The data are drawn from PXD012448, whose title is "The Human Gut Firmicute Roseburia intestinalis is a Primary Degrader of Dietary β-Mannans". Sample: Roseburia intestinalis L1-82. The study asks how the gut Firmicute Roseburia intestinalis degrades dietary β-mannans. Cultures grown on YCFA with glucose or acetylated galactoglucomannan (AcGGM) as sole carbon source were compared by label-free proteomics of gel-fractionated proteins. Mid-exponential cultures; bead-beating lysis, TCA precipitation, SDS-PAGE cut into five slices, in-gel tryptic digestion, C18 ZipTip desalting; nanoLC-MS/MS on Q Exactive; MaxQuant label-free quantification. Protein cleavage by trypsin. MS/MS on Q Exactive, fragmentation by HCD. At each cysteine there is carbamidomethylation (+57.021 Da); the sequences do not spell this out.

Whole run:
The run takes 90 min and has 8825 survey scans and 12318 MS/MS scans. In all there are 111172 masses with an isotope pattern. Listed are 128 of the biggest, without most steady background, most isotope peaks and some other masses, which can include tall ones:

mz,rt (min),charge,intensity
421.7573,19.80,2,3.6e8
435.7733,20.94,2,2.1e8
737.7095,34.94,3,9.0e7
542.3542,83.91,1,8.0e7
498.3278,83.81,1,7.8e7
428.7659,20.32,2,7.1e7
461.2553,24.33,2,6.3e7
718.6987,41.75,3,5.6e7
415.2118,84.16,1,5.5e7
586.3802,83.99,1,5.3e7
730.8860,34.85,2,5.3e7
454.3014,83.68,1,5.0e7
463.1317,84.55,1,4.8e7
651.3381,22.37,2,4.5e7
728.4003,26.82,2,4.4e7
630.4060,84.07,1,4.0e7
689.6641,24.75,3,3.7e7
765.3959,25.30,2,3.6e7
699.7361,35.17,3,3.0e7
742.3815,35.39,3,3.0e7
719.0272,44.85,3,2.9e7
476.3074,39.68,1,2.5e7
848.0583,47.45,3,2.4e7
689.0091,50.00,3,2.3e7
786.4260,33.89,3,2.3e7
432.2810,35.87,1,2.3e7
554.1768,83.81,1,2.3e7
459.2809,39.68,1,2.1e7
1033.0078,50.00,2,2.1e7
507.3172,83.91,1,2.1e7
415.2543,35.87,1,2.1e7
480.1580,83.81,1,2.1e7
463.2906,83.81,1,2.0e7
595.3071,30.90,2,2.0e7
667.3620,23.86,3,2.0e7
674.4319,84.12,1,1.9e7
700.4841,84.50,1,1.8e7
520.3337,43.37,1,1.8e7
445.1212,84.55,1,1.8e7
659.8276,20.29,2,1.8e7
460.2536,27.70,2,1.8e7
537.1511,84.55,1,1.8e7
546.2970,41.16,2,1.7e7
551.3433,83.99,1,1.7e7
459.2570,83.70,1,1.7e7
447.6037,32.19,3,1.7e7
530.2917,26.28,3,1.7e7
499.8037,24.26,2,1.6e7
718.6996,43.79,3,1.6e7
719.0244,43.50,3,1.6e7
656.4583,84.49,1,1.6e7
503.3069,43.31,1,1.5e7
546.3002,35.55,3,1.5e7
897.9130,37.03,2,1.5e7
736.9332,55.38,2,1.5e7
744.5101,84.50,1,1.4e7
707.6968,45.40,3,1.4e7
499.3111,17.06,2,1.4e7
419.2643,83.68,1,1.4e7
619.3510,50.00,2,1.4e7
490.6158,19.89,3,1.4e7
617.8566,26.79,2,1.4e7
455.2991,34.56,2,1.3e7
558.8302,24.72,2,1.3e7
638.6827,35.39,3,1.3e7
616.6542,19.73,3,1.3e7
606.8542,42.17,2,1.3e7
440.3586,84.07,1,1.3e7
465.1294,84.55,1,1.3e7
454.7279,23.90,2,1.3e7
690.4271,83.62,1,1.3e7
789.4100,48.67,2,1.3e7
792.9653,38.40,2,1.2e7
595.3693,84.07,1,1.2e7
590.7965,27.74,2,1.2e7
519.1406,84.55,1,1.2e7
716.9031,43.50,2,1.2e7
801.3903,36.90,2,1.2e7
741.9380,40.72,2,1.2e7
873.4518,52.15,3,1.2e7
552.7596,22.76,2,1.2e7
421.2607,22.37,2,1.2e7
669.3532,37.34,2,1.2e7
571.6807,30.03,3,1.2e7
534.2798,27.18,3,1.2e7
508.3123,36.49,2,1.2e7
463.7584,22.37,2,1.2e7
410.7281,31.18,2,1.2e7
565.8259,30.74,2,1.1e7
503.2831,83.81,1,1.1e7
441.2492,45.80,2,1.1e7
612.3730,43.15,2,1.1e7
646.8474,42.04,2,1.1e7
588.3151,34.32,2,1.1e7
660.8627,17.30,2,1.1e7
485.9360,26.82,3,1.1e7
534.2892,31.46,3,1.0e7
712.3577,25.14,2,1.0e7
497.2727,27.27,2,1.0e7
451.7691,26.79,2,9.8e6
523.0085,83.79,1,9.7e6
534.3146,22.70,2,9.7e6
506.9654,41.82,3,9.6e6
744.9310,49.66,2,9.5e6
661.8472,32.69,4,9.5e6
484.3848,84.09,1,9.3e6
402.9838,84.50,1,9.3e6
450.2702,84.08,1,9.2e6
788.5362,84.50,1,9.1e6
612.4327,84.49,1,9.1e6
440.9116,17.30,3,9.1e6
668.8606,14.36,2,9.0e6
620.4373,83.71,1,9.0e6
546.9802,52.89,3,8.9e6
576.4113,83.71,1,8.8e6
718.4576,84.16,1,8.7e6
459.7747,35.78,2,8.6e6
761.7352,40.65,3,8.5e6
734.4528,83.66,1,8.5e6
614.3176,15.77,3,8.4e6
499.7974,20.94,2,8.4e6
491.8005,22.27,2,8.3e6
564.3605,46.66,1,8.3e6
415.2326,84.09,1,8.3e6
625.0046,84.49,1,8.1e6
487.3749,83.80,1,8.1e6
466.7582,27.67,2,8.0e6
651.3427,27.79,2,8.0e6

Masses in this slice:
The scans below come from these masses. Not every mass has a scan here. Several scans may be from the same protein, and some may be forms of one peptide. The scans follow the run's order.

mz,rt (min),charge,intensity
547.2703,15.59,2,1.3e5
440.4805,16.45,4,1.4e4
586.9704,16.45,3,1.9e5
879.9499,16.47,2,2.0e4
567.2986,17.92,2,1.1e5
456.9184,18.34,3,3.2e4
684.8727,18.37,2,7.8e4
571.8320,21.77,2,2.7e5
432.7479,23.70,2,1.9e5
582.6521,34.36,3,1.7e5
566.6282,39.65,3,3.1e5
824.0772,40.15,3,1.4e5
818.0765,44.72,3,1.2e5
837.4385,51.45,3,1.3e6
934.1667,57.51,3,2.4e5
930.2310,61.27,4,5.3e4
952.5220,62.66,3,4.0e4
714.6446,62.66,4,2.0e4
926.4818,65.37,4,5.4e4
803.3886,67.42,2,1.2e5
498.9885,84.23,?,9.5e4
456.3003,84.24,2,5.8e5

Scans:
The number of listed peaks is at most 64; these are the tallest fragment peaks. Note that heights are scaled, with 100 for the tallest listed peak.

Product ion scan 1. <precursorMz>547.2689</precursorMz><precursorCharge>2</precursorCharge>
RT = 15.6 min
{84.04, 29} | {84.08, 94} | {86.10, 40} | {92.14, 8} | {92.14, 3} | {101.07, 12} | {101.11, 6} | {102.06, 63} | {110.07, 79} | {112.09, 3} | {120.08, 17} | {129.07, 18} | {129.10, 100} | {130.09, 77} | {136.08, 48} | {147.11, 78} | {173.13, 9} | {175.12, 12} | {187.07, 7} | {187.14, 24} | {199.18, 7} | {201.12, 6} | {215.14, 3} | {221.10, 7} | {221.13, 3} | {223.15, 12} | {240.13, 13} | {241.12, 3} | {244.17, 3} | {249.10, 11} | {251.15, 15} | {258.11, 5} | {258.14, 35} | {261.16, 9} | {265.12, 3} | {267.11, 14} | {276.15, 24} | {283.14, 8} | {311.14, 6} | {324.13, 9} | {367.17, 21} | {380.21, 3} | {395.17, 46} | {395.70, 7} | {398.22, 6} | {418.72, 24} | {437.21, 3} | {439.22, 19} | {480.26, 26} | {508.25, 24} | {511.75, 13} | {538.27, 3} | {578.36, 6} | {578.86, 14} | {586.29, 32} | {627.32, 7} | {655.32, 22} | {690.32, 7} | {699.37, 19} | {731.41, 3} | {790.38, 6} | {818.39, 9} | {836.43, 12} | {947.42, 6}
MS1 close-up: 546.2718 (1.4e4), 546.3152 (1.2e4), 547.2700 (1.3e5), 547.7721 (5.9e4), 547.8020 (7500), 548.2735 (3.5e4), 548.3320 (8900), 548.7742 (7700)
Top hit: AGEHIFYEK (0.99)
Annotation:
mz,ion
147.11,y1 +K
276.15,y2 +E
439.22,y3 +Y
586.29,y4 +F
699.37,y5 +I
836.43,y6 +H
418.72,y6++
511.75,y8++ +GE
129.07,b2 +AG
258.11,b3 +E
395.17,b4 +H
508.25,b5 +I
655.32,b6 +F
818.39,b7 +Y
947.42,b8 +E
129.10,y1-H2O
130.09,y1-NH3
258.14,y2-H2O
101.07,a2
367.17,a4
480.26,a5
627.32,a6
790.38,a7
538.27,p-H2O++
187.07,internal GE
223.15,internal HI-CO
249.10,internal EH-H2O
251.15,internal HI
261.16,internal IF
267.11,internal EH
283.14,internal FY-CO
311.14,internal FY
324.13,internal GEH
398.22,internal HIF
437.21,internal GEHI
84.04,imm. E-H2O
84.08,imm. K-NH3
86.10,imm. L/I
101.11,imm. K
102.06,imm. E
110.07,imm. H
120.08,imm. F
136.08,imm. Y

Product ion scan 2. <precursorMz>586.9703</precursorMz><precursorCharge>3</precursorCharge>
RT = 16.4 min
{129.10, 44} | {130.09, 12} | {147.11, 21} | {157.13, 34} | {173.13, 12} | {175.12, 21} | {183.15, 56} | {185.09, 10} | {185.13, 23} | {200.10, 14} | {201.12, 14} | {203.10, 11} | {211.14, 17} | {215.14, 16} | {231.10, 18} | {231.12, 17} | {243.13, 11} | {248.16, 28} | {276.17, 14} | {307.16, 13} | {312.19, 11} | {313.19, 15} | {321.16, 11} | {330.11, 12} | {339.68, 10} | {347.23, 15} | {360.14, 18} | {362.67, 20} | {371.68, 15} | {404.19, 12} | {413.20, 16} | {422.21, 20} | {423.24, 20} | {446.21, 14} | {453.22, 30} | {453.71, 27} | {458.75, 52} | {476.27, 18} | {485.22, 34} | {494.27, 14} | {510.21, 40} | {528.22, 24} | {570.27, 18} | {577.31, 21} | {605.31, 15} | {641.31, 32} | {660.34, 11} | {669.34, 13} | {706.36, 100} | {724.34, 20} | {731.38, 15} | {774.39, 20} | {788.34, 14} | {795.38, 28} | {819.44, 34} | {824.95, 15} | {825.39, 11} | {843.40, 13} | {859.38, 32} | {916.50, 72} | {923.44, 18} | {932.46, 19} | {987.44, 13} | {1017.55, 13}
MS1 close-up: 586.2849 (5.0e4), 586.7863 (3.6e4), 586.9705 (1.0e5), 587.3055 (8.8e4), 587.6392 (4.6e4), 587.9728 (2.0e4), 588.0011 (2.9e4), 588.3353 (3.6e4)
Top hit: M(ox)DKHITTPITEEVTK (0.99)
Annotation:
mz,ion
147.11,y1 +K
248.16,y2 +T
347.23,y3 +V
476.27,y4 +E
605.31,y5 +E
706.36,y6 +T
819.44,y7 +I
916.50,y8 +P
458.75,y8++
1017.55,y9 +T
528.22,b4
641.31,b5 +I
321.16,b5++
371.68,b6++ +T
843.40,b7 +T
422.21,b7++
129.10,y1-H2O
130.09,y1-NH3
510.21,b4-H2O
577.31,b5-CH4SO
724.34,b6-H2O
362.67,b6-H2O++
825.39,b7-H2O
413.20,b7-H2O++
173.13,internal VT-CO
183.15,internal PI-CO
185.09,internal TT-H2O
201.12,internal VT
203.10,internal TT
211.14,internal PI
215.14,internal IT
231.10,internal TE
312.19,internal TPI
360.14,internal TEE
494.27,internal DKHI
570.27,internal PITEE
669.34,internal PITEEV

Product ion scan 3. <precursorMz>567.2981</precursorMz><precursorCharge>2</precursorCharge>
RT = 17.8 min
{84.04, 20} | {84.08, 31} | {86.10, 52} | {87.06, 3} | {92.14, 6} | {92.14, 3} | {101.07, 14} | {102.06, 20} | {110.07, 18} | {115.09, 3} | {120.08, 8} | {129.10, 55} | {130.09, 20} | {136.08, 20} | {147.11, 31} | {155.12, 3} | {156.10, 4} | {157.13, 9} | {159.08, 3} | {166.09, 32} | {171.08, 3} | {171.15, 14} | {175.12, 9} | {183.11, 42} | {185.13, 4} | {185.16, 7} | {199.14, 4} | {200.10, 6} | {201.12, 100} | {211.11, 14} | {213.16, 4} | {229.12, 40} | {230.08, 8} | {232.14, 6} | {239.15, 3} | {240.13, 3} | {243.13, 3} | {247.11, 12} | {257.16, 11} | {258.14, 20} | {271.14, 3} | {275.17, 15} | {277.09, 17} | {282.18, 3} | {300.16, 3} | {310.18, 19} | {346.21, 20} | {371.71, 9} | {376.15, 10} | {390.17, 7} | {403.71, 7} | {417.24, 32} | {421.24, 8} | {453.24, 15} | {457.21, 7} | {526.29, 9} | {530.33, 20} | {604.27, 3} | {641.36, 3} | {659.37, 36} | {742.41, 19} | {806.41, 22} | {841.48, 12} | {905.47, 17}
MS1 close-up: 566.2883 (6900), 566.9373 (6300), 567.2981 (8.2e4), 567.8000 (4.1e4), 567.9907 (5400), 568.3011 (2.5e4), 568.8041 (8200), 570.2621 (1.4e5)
Top hit: EVVM(ox)ELAAQK (0.99)
Annotation:
mz,ion
147.11,y1 +K
275.17,y2 +Q
346.21,y3 +A
417.24,y4 +A
530.33,y5 +L
659.37,y6 +E
806.41,y7 +M(ox)
403.71,y7++
905.47,y8 +V
453.24,y8++
229.12,b2 +EV
604.27,b5 +VM(ox)E
129.10,y1-H2O
130.09,y1-NH3
257.16,y2-H2O
258.14,y2-NH3
641.36,y6-H2O
742.41,y7-CH4SO
371.71,y7-CH4SO++
841.48,y8-CH4SO
421.24,y8-CH4SO++
211.11,b2-H2O
310.18,b3-H2O
457.21,b4-H2O
102.06,a1
201.12,a2
157.13,internal LA-CO
171.15,internal VV-CO
185.13,internal LA
199.14,internal VV
200.10,internal AQ
243.13,internal EL
247.11,internal VM(ox)
271.14,internal AAQ
277.09,internal M(ox)E
376.15,internal VM(ox)E
390.17,internal M(ox)EL
84.04,imm. E-H2O
84.08,imm. K-NH3
86.10,imm. L/I
101.07,imm. Q

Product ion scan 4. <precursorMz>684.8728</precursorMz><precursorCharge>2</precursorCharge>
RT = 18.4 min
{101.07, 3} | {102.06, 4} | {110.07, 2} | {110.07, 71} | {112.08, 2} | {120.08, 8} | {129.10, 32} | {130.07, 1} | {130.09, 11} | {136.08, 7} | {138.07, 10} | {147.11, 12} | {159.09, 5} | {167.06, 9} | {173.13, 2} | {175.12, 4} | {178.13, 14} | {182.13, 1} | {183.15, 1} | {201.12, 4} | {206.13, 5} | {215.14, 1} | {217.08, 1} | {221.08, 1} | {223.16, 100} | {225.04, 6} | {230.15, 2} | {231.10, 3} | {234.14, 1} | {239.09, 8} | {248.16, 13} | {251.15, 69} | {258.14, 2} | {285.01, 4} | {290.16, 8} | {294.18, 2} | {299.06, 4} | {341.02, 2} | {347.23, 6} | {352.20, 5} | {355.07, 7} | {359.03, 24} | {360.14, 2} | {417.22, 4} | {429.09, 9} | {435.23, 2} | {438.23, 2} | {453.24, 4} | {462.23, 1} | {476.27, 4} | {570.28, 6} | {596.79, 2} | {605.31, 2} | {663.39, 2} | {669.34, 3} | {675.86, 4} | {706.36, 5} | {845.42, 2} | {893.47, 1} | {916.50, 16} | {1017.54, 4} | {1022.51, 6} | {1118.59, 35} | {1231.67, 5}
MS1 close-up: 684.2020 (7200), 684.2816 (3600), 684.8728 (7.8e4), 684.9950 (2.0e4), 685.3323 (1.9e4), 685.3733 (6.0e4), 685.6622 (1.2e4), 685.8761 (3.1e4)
Compared with scan 2, this peptide measures about 390.16 Da lighter. The peaks in common include scan 2's y1, y2, y3, y4, y5, y6, y8 and y9. Moved by the same mass: that scan's b5 to 251.15 (b2 here), b7 to 453.24 (b4 here).
Top hit: HITTPITEEVTK (0.99)
Annotation:
mz,ion
147.11,y1 +K
248.16,y2 +T
347.23,y3 +V
476.27,y4 +E
605.31,y5 +E
706.36,y6 +T
916.50,y8 +PI
1017.54,y9 +T
1118.59,y10 +T
1231.67,y11 +I
251.15,b2 +HI
352.20,b3 +T
453.24,b4 +T
663.39,b6 +PI
893.47,b8 +TE
1022.51,b9 +E
129.10,y1-H2O
130.09,y1-NH3
230.15,y2-H2O
435.23,b4-H2O
438.23,b8-H2O++
223.16,a2
675.86,p-H2O++
173.13,internal VT-CO
201.12,internal VT
215.14,internal IT
231.10,internal TE
360.14,internal TEE
570.28,internal PITEE
669.34,internal PITEEV
102.06,imm. E
110.07,imm. H

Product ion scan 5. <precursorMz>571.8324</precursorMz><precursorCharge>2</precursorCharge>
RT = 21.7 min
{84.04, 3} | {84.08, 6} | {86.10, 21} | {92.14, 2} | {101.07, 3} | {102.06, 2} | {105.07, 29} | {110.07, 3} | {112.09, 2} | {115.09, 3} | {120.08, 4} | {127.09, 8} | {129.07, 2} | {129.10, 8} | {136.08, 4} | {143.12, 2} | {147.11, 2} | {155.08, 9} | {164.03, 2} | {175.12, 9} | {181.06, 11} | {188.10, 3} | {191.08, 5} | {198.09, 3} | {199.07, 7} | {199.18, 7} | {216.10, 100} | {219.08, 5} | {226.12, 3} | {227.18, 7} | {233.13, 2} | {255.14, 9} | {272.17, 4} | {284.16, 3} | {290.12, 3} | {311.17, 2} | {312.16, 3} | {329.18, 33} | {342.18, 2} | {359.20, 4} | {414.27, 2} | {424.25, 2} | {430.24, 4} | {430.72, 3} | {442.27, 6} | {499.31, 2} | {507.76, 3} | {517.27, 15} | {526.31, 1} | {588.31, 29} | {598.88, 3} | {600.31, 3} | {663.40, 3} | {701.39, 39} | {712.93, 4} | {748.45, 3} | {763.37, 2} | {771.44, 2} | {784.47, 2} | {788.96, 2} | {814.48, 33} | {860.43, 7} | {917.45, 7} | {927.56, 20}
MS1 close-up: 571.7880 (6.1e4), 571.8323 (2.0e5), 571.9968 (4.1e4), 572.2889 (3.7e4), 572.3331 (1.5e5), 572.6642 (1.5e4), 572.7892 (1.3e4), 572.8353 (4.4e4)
Top hit: SQIILASASPR (0.99)
Annotation:
mz,ion
175.12,y1 +R
272.17,y2 +P
359.20,y3 +S
430.24,y4 +A
517.27,y5 +S
588.31,y6 +A
701.39,y7 +L
814.48,y8 +I
927.56,y9 +I
216.10,b2 +SQ
329.18,b3 +I
442.27,b4 +I
255.14,y2-NH3
342.18,y3-NH3
198.09,b2-H2O
199.07,b2-NH3
311.17,b3-H2O
312.16,b3-NH3
424.25,b4-H2O
188.10,a2
414.27,a4
199.18,internal II-CO
227.18,internal II
84.04,imm. Q-NH3
86.10,imm. L/I
101.07,imm. Q
112.09,imm. R-NH3

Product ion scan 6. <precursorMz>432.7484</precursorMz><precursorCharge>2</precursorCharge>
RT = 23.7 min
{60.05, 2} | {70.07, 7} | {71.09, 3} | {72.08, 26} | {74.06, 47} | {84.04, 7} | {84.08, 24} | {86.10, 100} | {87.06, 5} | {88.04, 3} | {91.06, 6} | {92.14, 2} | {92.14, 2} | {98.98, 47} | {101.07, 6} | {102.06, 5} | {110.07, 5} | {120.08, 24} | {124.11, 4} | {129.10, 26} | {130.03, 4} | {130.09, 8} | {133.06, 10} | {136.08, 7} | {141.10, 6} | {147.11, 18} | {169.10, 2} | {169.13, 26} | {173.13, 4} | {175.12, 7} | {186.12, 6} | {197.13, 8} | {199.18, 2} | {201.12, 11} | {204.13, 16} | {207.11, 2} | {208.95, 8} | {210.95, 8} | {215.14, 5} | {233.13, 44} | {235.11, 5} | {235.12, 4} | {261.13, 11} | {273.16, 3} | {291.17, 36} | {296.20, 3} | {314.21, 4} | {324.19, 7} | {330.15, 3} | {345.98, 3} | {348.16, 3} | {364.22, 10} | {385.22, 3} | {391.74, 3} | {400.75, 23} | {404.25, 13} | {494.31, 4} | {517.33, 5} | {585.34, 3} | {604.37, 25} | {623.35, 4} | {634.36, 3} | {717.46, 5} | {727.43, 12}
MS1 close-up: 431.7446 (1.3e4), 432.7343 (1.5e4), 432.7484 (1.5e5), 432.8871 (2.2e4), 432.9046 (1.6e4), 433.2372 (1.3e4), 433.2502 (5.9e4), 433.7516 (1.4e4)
Top hit: M(ox)LSLLSGK (0.50); else M(ox)ISLLSGK (0.50)
Annotation for the leading candidate:
mz,ion
147.11,y1 +K
204.13,y2 +G
291.17,y3 +S
404.25,y4 +L
517.33,y5 +L
604.37,y6 +S
717.46,y7 +L
261.13,b2 +M(ox)L
348.16,b3 +S
129.10,y1-H2O
130.09,y1-NH3
186.12,y2-H2O
273.16,y3-H2O
197.13,b2-CH4SO
330.15,b3-H2O
233.13,a2
400.75,p-CH4SO++
296.20,internal LSL-H2O
314.21,internal LSL
60.05,imm. S
84.08,imm. K-NH3
86.10,imm. L/I

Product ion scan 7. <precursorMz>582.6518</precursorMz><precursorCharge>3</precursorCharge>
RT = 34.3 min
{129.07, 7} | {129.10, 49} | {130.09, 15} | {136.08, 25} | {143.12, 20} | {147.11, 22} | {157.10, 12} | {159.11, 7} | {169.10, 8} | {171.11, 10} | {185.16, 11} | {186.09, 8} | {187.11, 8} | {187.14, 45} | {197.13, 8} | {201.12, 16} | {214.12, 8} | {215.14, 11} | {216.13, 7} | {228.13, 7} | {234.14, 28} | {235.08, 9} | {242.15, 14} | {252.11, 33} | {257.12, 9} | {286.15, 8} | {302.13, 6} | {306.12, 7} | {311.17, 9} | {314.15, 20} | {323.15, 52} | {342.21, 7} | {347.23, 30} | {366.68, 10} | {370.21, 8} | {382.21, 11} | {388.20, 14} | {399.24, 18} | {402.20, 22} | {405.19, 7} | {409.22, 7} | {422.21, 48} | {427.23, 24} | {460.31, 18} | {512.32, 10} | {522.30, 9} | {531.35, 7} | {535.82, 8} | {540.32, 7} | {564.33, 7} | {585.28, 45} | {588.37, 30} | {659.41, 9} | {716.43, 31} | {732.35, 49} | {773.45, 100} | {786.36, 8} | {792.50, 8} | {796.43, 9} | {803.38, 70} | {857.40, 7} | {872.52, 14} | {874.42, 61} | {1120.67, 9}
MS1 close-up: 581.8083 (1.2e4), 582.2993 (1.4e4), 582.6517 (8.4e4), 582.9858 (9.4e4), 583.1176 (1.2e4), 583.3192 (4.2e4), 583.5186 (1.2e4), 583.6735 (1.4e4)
Top hit: NHAVYFAAVGGAGALLSK (0.99)
Annotation:
mz,ion
147.11,y1 +K
234.14,y2 +S
347.23,y3 +L
460.31,y4 +L
531.35,y5 +A
588.37,y6 +G
659.41,y7 +A
716.43,y8 +G
773.45,y9 +G
872.52,y10 +V
252.11,b2 +NH
323.15,b3 +A
422.21,b4 +V
585.28,b5 +Y
732.35,b6 +F
366.68,b6++
803.38,b7 +A
402.20,b7++
874.42,b8 +A
129.10,y1-H2O
130.09,y1-NH3
216.13,y2-H2O
235.08,b2-NH3
306.12,b3-NH3
405.19,b4-NH3
786.36,b7-NH3
857.40,b8-NH3
129.07,internal GA
143.12,internal AV-CO
157.10,internal VG
171.11,internal AV
186.09,internal GGA
201.12,internal LS
214.12,internal VGG
228.13,internal AVG
242.15,internal AAV
257.12,internal GAGA
136.08,imm. Y

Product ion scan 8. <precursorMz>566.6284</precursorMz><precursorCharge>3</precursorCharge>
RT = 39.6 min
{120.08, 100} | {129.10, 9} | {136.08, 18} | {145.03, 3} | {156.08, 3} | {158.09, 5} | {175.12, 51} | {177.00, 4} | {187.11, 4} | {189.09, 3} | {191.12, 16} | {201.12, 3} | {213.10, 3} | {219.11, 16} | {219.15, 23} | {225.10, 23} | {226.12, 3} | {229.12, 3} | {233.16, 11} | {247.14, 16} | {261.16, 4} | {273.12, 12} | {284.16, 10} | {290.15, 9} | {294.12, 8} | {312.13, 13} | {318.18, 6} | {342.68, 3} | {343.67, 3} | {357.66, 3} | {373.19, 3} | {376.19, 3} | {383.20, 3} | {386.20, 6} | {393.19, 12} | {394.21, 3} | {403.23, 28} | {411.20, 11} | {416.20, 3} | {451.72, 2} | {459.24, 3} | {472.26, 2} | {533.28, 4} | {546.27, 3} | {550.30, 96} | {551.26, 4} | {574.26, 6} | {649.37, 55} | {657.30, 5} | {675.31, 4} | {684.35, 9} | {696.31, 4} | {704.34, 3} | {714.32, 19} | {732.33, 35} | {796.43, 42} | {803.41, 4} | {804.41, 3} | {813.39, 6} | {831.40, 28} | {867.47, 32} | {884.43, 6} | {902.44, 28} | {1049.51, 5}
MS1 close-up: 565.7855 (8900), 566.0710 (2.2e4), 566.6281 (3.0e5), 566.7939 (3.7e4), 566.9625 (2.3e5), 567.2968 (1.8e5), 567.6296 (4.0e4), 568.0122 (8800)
Top hit: SHSVYTGVAFVFIDR (0.99)
Annotation:
mz,ion
175.12,y1 +R
290.15,y2 +D
403.23,y3 +I
550.30,y4 +F
649.37,y5 +V
796.43,y6 +F
867.47,y7 +A
225.10,b2 +SH
312.13,b3 +S
411.20,b4 +V
574.26,b5 +Y
675.31,b6 +T
732.33,b7 +G
831.40,b8 +V
416.20,b8++
902.44,b9 +A
451.72,b9++
1049.51,b10 +F
158.09,y1-NH3
273.12,y2-NH3
386.20,y3-NH3
533.28,y4-NH3
294.12,b3-H2O
393.19,b4-H2O
657.30,b6-H2O
714.32,b7-H2O
357.66,b7-H2O++
813.39,b8-H2O
884.43,b9-H2O
383.20,a4
546.27,a5
704.34,a7
187.11,internal SV
191.12,internal AF-CO
201.12,internal ID-CO
219.11,internal AF
219.15,internal FV-CO
229.12,internal ID
233.16,internal FI-CO
247.14,internal FV
261.16,internal FI
318.18,internal VAF
376.19,internal FID
394.21,internal FVF
120.08,imm. F
136.08,imm. Y

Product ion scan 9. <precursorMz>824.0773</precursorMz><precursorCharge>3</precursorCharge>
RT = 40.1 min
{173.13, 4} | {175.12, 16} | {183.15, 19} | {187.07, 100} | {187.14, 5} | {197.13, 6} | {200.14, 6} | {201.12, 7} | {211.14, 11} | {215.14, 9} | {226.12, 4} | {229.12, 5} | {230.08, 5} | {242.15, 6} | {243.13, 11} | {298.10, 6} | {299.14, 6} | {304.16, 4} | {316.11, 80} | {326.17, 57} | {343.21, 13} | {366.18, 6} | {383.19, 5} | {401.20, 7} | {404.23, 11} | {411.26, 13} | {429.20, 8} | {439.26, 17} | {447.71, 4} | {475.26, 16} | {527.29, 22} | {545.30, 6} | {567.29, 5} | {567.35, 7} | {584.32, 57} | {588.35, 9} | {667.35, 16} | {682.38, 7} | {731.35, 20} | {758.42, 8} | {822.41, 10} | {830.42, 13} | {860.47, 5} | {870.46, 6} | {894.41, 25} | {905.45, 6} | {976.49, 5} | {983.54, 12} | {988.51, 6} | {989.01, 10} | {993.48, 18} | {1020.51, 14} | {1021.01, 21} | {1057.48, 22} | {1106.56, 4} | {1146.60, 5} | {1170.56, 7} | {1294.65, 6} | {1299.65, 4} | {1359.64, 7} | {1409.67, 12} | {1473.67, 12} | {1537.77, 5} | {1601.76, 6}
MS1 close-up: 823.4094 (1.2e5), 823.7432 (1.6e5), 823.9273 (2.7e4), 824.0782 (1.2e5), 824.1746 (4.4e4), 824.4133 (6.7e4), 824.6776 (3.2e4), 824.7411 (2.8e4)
Top hit: GEELPIDIKDSTIYYM(ox)GPSPAR via the M+2 peak (0.99)
Annotation:
mz,ion
175.12,y1 +R
343.21,y3 +PA
527.29,y5 +PS
584.32,y6 +G
731.35,y7 +M(ox)
366.18,y7++
894.41,y8 +Y
447.71,y8++
1057.48,y9 +Y
1170.56,y10 +I
1473.67,y13 +DST
1601.76,y14 +K
1020.51,y18++
187.07,b2 +GE
316.11,b3 +E
429.20,b4 +L
567.29,y6-NH3
667.35,y7-CH4SO
830.42,y8-CH4SO
993.48,y9-CH4SO
1106.56,y10-CH4SO
1409.67,y13-CH4SO
988.51,y18-CH4SO++
298.10,b3-H2O
401.20,a4
183.15,internal LP-CO
187.14,internal TI-CO
197.13,internal TI-H2O
201.12,internal ID-CO
211.14,internal LP
215.14,internal TI
229.12,internal ID
243.13,internal EL
326.17,internal PID
439.26,internal LPID
567.35,internal PIDIK
682.38,internal PIDIKD
989.01,y18-CH4SO++ iso1
1021.01,y18++ iso1

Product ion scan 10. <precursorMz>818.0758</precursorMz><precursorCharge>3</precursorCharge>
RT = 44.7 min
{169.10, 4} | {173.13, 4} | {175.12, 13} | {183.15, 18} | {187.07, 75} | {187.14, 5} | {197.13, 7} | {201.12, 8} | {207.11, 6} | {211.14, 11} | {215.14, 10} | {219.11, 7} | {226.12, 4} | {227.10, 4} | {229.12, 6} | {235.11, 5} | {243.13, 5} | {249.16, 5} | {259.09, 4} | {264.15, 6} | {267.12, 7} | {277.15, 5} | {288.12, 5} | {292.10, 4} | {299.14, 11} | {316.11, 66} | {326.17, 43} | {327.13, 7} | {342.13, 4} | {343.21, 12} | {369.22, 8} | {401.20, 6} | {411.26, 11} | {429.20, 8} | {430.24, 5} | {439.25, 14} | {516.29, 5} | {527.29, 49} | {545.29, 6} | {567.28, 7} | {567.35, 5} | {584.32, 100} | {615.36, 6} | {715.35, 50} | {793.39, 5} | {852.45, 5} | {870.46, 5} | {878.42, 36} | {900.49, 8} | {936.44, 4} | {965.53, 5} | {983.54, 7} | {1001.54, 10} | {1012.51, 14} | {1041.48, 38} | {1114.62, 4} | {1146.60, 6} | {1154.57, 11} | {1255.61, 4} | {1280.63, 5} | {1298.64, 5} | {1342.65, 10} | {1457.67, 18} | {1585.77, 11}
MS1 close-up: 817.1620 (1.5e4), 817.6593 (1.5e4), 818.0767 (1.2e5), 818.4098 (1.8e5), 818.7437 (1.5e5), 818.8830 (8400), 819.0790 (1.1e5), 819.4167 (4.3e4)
Top hit: GEELPIDIKDSTIYYMGPSPAR (0.99)
Annotation:
mz,ion
175.12,y1 +R
343.21,y3 +PA
430.24,y4 +S
527.29,y5 +P
264.15,y5++
584.32,y6 +G
715.35,y7 +M
878.42,y8 +Y
1041.48,y9 +Y
1154.57,y10 +I
1255.61,y11 +T
1342.65,y12 +S
1457.67,y13 +D
1585.77,y14 +K
793.39,y14++
1012.51,y18++
187.07,b2 +GE
316.11,b3 +E
429.20,b4 +L
1298.64,b12
207.11,y4-NH3++
567.28,y6-NH3
1280.63,b12-H2O
288.12,a3
401.20,a4
169.10,internal PA
183.15,internal LP-CO
187.14,internal TI-CO
197.13,internal TI-H2O
201.12,internal ID-CO
211.14,internal LP
215.14,internal TI
229.12,internal ID
243.13,internal EL
249.16,internal IY-CO
259.09,internal EE
277.15,internal IY
299.14,internal YY-CO
326.17,internal PID
327.13,internal YY
439.25,internal LPID
567.35,internal PIDIK

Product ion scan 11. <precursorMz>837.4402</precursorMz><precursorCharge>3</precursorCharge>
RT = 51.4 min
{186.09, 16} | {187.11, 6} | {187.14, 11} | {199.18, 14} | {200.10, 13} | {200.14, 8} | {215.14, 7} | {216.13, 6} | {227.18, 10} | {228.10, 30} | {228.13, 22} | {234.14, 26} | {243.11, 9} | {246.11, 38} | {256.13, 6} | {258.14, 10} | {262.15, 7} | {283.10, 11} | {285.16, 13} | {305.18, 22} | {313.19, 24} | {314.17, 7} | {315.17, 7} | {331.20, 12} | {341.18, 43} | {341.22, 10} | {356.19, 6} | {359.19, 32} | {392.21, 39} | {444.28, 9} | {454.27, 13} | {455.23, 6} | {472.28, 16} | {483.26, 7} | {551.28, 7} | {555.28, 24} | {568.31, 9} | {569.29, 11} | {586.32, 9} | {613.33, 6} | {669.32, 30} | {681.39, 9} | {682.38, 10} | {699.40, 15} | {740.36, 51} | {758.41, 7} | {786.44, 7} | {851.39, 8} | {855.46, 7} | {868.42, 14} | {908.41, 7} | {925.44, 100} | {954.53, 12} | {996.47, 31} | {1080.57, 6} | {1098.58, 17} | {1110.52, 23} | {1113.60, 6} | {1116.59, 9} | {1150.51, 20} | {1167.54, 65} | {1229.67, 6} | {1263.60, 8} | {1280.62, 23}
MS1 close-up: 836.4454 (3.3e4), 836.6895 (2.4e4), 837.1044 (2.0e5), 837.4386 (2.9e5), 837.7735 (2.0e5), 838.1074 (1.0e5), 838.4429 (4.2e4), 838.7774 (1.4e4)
Top hit: none found

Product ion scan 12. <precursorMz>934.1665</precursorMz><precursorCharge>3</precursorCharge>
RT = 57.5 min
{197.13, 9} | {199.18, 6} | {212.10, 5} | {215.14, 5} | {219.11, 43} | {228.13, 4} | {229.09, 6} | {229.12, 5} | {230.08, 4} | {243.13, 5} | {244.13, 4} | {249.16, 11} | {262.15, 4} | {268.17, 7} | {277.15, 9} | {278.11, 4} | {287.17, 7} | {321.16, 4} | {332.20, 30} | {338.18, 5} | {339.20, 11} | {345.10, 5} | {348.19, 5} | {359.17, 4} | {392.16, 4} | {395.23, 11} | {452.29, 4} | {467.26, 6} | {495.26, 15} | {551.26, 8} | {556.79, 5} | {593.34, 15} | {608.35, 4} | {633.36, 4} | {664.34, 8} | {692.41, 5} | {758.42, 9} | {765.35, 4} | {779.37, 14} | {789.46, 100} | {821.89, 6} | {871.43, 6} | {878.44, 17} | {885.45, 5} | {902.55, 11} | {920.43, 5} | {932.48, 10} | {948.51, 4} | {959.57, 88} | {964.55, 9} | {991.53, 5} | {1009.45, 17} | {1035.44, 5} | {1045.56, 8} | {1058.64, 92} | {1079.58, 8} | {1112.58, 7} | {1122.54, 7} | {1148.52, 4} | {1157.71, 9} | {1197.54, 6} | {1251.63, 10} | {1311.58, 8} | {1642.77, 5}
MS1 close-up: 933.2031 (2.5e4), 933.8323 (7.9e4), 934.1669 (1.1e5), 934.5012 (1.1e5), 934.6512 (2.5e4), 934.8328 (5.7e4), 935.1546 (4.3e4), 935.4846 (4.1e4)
Top hit: FAIYIDKIDGDYNNVVGLPVAAIYR via the M+1 peak (0.99)
Annotation:
mz,ion
338.18,y2 +YR
593.34,y5 +AAI
692.41,y6 +V
789.46,y7 +P
395.23,y7++
902.55,y8 +L
959.57,y9 +G
1058.64,y10 +V
1157.71,y11 +V
219.11,b2 +FA
332.20,b3 +I
495.26,b4 +Y
608.35,b5 +I
964.55,b8 +DKI
1079.58,b9 +D
1251.63,b11 +GD
1642.77,b14 +YNN
821.89,b14++
871.43,b15++ +V
321.16,y2-NH3
467.26,a4
197.13,internal PV
229.09,internal NN
229.12,internal ID
244.13,internal DK
249.16,internal IY-CO
268.17,internal GLP
277.15,internal IY
278.11,internal YN
339.20,internal PVAA
348.19,internal AIY
392.16,internal YNN
452.29,internal PVAAI

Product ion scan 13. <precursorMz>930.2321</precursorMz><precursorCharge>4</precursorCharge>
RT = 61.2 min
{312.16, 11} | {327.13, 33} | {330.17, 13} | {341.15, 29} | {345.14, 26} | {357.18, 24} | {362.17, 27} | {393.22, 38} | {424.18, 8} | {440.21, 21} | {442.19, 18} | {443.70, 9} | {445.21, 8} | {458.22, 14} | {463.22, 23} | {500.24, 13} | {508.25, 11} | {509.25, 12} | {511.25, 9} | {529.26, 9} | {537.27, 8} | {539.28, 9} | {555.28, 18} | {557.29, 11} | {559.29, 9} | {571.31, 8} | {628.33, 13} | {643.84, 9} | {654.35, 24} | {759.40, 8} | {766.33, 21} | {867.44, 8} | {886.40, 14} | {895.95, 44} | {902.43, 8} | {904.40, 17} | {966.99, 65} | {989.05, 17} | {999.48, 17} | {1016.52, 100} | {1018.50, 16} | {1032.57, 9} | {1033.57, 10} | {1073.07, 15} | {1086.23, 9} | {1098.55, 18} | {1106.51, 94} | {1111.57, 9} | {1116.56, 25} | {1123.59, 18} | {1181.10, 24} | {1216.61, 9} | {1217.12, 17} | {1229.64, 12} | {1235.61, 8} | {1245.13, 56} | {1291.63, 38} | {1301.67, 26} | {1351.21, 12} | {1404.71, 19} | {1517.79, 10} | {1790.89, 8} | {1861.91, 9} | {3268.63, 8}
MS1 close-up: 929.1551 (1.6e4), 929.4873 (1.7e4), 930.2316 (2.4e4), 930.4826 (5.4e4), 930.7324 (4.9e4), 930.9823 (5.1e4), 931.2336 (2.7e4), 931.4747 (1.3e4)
Top hit: TLM(ox)TPQDTLVIGADTIVAAGSEILGKPKDEEDAFR (0.99)
Annotation:
mz,ion
393.22,y3 +AFR
508.25,y4 +D
766.33,y6 +EE
1106.51,y9 +PKD
1291.63,y11 +GK
1404.71,y12 +L
1517.79,y13 +I
759.40,y13++
867.44,y15++ +SE
1790.89,y16 +G
895.95,y16++
1861.91,y17 +A
966.99,y18++ +A
1016.52,y19++ +V
1073.07,y20++ +I
1123.59,y21++ +T
1181.10,y22++ +D
1216.61,y23++ +A
1245.13,y24++ +G
1301.67,y25++ +I
1351.21,y26++ +V
362.17,b3 +TLM(ox)
463.22,b4 +T
904.40,b8
1116.56,b10 +LV
1229.64,b11 +I
445.21,b4-H2O
886.40,b8-H2O
999.48,b9-H2O
1098.55,b10-H2O
312.16,internal DTL-H2O
327.13,internal QDT-H2O
330.17,internal DTL
341.15,internal PQD
345.14,internal QDT
357.18,internal IGAD
442.19,internal TPQD
458.22,internal QDTL
555.28,internal PQDTL
654.35,internal PQDTLV
1217.12,y23++ iso1

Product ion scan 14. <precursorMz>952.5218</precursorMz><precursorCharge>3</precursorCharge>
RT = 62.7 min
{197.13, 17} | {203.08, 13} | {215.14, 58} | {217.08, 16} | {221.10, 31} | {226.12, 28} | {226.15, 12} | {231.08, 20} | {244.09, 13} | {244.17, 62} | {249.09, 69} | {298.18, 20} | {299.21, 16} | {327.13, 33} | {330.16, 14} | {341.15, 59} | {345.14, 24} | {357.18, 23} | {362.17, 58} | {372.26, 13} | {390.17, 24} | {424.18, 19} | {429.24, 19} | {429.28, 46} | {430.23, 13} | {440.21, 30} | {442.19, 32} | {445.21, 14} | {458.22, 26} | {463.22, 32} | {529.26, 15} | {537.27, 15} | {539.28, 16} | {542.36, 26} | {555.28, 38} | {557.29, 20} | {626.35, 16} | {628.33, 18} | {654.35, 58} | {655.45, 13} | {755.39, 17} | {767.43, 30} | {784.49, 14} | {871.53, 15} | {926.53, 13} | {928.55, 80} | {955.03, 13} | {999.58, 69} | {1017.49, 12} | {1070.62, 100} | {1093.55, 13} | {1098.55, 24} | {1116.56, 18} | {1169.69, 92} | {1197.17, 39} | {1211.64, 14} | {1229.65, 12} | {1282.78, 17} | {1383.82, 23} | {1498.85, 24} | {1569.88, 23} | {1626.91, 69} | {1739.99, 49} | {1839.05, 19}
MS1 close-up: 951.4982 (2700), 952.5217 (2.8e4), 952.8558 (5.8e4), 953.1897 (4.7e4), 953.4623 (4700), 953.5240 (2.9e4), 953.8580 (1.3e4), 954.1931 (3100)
Against scan 13, this peptide measures about 862.36 Da lighter. Shared peaks include that scan's b3, b4, b10 and b11. Shifted by that mass: scan 13's y11 to 429.28 (y4 here), y13 to 655.45 (y6 here), y16 to 928.55 (y9 here).
Top hit: TLM(ox)TPQDTLVIGADTIVAAGSEILGKPK (0.99)
Annotation:
mz,ion
244.17,y2 +PK
372.26,y3 +K
429.28,y4 +G
542.36,y5 +L
655.45,y6 +I
784.49,y7 +E
871.53,y8 +S
928.55,y9 +G
999.58,y10 +A
1070.62,y11 +A
1169.69,y12 +V
1282.78,y13 +I
1383.82,y14 +T
1498.85,y15 +D
1569.88,y16 +A
1626.91,y17 +G
1739.99,y18 +I
1839.05,y19 +V
1197.17,y24++
215.14,b2 +TL
362.17,b3 +M(ox)
463.22,b4 +T
1017.49,b9
1116.56,b10 +V
1229.65,b11 +I
226.15,y2-H2O
197.13,b2-H2O
298.18,b3-CH4SO
445.21,b4-H2O
1098.55,b10-H2O
1211.64,b11-H2O
217.08,internal DT
221.10,internal M(ox)T-CO
226.12,internal PQ
231.08,internal M(ox)T-H2O
244.09,internal QD
249.09,internal M(ox)T
299.21,internal LGK
327.13,internal QDT-H2O
330.16,internal DTL
341.15,internal PQD
345.14,internal QDT
357.18,internal IGAD
429.24,internal DTLV
442.19,internal TPQD
458.22,internal QDTL
555.28,internal PQDTL
654.35,internal PQDTLV

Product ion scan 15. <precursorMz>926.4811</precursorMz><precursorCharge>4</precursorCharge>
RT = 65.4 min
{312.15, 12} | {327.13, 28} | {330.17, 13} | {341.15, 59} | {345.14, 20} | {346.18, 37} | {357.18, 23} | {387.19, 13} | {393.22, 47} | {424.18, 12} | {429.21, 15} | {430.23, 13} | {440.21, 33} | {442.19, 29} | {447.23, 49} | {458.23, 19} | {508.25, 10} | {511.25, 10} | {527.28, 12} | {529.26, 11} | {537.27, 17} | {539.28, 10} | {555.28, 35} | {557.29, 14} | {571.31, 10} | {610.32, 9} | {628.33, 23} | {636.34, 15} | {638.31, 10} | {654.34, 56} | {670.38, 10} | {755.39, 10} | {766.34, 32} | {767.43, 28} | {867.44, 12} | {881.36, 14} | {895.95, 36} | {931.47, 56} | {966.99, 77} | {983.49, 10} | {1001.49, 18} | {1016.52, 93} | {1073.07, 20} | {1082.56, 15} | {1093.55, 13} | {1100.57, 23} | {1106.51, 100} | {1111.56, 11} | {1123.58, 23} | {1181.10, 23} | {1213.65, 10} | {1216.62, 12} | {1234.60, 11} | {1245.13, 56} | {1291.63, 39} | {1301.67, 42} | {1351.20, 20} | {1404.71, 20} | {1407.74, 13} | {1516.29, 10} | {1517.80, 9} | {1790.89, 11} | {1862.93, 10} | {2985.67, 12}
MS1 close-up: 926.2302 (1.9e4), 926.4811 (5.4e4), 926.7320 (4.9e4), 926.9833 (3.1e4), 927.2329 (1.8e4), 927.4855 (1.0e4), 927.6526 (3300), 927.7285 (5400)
Top hit: TLMTPQDTLVIGADTIVAAGSEILGKPKDEEDAFR via the M+1 peak (0.99)
Annotation:
mz,ion
393.22,y3 +AFR
508.25,y4 +D
766.34,y6 +EE
881.36,y7 +D
1106.51,y9 +PK
1234.60,y10 +K
1291.63,y11 +G
1404.71,y12 +L
1517.80,y13 +I
867.44,y15++ +SE
1790.89,y16 +G
895.95,y16++
931.47,y17++ +A
966.99,y18++ +A
1016.52,y19++ +V
1073.07,y20++ +I
1123.58,y21++ +T
1181.10,y22++ +D
1216.62,y23++ +A
1245.13,y24++ +G
1301.67,y25++ +I
1351.20,y26++ +V
1407.74,y27++ +L
346.18,b3 +TLM
447.23,b4 +T
1001.49,b9
1100.57,b10 +V
1213.65,b11 +I
983.49,b9-H2O
1082.56,b10-H2O
312.15,internal DTL-H2O
327.13,internal QDT-H2O
330.17,internal DTL
341.15,internal PQD
345.14,internal QDT
357.18,internal IGAD
387.19,internal GSEI
442.19,internal TPQD
458.23,internal QDTL
555.28,internal PQDTL
654.34,internal PQDTLV

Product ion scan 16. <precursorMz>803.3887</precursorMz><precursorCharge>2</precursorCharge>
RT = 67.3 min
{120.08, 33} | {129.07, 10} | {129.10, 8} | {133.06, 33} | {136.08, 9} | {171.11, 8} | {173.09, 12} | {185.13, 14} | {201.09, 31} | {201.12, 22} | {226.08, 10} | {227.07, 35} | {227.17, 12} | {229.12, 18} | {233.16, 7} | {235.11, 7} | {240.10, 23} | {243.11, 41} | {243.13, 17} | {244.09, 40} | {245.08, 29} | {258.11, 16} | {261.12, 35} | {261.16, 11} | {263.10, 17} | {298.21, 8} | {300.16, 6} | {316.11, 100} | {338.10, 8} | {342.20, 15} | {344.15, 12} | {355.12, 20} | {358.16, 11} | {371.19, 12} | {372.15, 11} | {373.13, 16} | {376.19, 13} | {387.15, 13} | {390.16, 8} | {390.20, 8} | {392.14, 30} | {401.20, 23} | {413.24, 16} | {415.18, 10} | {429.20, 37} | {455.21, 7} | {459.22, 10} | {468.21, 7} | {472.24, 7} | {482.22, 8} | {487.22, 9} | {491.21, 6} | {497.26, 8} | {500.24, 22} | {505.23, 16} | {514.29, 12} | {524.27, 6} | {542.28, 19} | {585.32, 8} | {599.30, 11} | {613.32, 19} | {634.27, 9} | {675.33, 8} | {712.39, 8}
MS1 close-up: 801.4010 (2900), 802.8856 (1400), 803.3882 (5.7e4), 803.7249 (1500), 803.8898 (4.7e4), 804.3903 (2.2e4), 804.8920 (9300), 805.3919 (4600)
Top hit: none found

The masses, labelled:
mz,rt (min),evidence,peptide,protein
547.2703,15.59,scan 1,AGEHIFYEK,maf
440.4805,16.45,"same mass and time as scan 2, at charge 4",M(ox)DKHITTPITEEVTK,"Hydrolyase, tartrate beta subunit/fumarate domain protein, Fe-S type (C7GCI6)"
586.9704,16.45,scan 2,M(ox)DKHITTPITEEVTK,"Hydrolyase, tartrate beta subunit/fumarate domain protein, Fe-S type (C7GCI6)"
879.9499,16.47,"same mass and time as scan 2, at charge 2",M(ox)DKHITTPITEEVTK,"Hydrolyase, tartrate beta subunit/fumarate domain protein, Fe-S type (C7GCI6)"
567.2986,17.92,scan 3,EVVM(ox)ELAAQK,maf
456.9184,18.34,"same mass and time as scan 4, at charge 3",HITTPITEEVTK,"Hydrolyase, tartrate beta subunit/fumarate domain protein, Fe-S type (C7GCI6)"
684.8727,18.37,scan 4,HITTPITEEVTK,"Hydrolyase, tartrate beta subunit/fumarate domain protein, Fe-S type (C7GCI6)"
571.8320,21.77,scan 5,SQIILASASPR,maf
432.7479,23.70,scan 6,M(ox)LSLLSGK (I or L uncertain),maf
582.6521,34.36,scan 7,NHAVYFAAVGGAGALLSK,"Hydrolyase, tartrate beta subunit/fumarate domain protein, Fe-S type (C7GCI6)"
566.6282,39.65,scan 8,SHSVYTGVAFVFIDR,maf
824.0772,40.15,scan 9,GEELPIDIKDSTIYYM(ox)GPSPAR via the M+2 peak,"Hydrolyase, tartrate beta subunit/fumarate domain protein, Fe-S type (C7GCI6)"
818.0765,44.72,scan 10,GEELPIDIKDSTIYYMGPSPAR,"Hydrolyase, tartrate beta subunit/fumarate domain protein, Fe-S type (C7GCI6)"
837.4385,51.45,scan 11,unlabelled,-
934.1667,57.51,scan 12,FAIYIDKIDGDYNNVVGLPVAAIYR via the M+1 peak,maf
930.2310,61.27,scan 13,TLM(ox)TPQDTLVIGADTIVAAGSEILGKPKDEEDAFR,maf
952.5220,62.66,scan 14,TLM(ox)TPQDTLVIGADTIVAAGSEILGKPK,maf
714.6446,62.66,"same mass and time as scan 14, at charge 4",TLM(ox)TPQDTLVIGADTIVAAGSEILGKPK,maf
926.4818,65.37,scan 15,TLMTPQDTLVIGADTIVAAGSEILGKPKDEEDAFR via the M+1 peak,maf
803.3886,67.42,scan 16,unlabelled,-
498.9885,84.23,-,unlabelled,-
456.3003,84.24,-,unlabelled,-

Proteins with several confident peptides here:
- Scans 1, 3, 5, 6, 8, 12, 13, 14 and 15: 8 peptides of dTTP/UTP pyrophosphatase (maf, C7GAA4). These scans cover residues 2-12, 42-51, 68-125, 129-137 and 172-196 of its 208 residues.
- Scans 2, 4, 7, 9 and 10: 4 peptides of Hydrolyase, tartrate beta subunit/fumarate domain protein, Fe-S type (ROSINTL182_07624, C7GCI6). These scans cover residues 17-31, 63-84 and 132-149 of its 199 residues.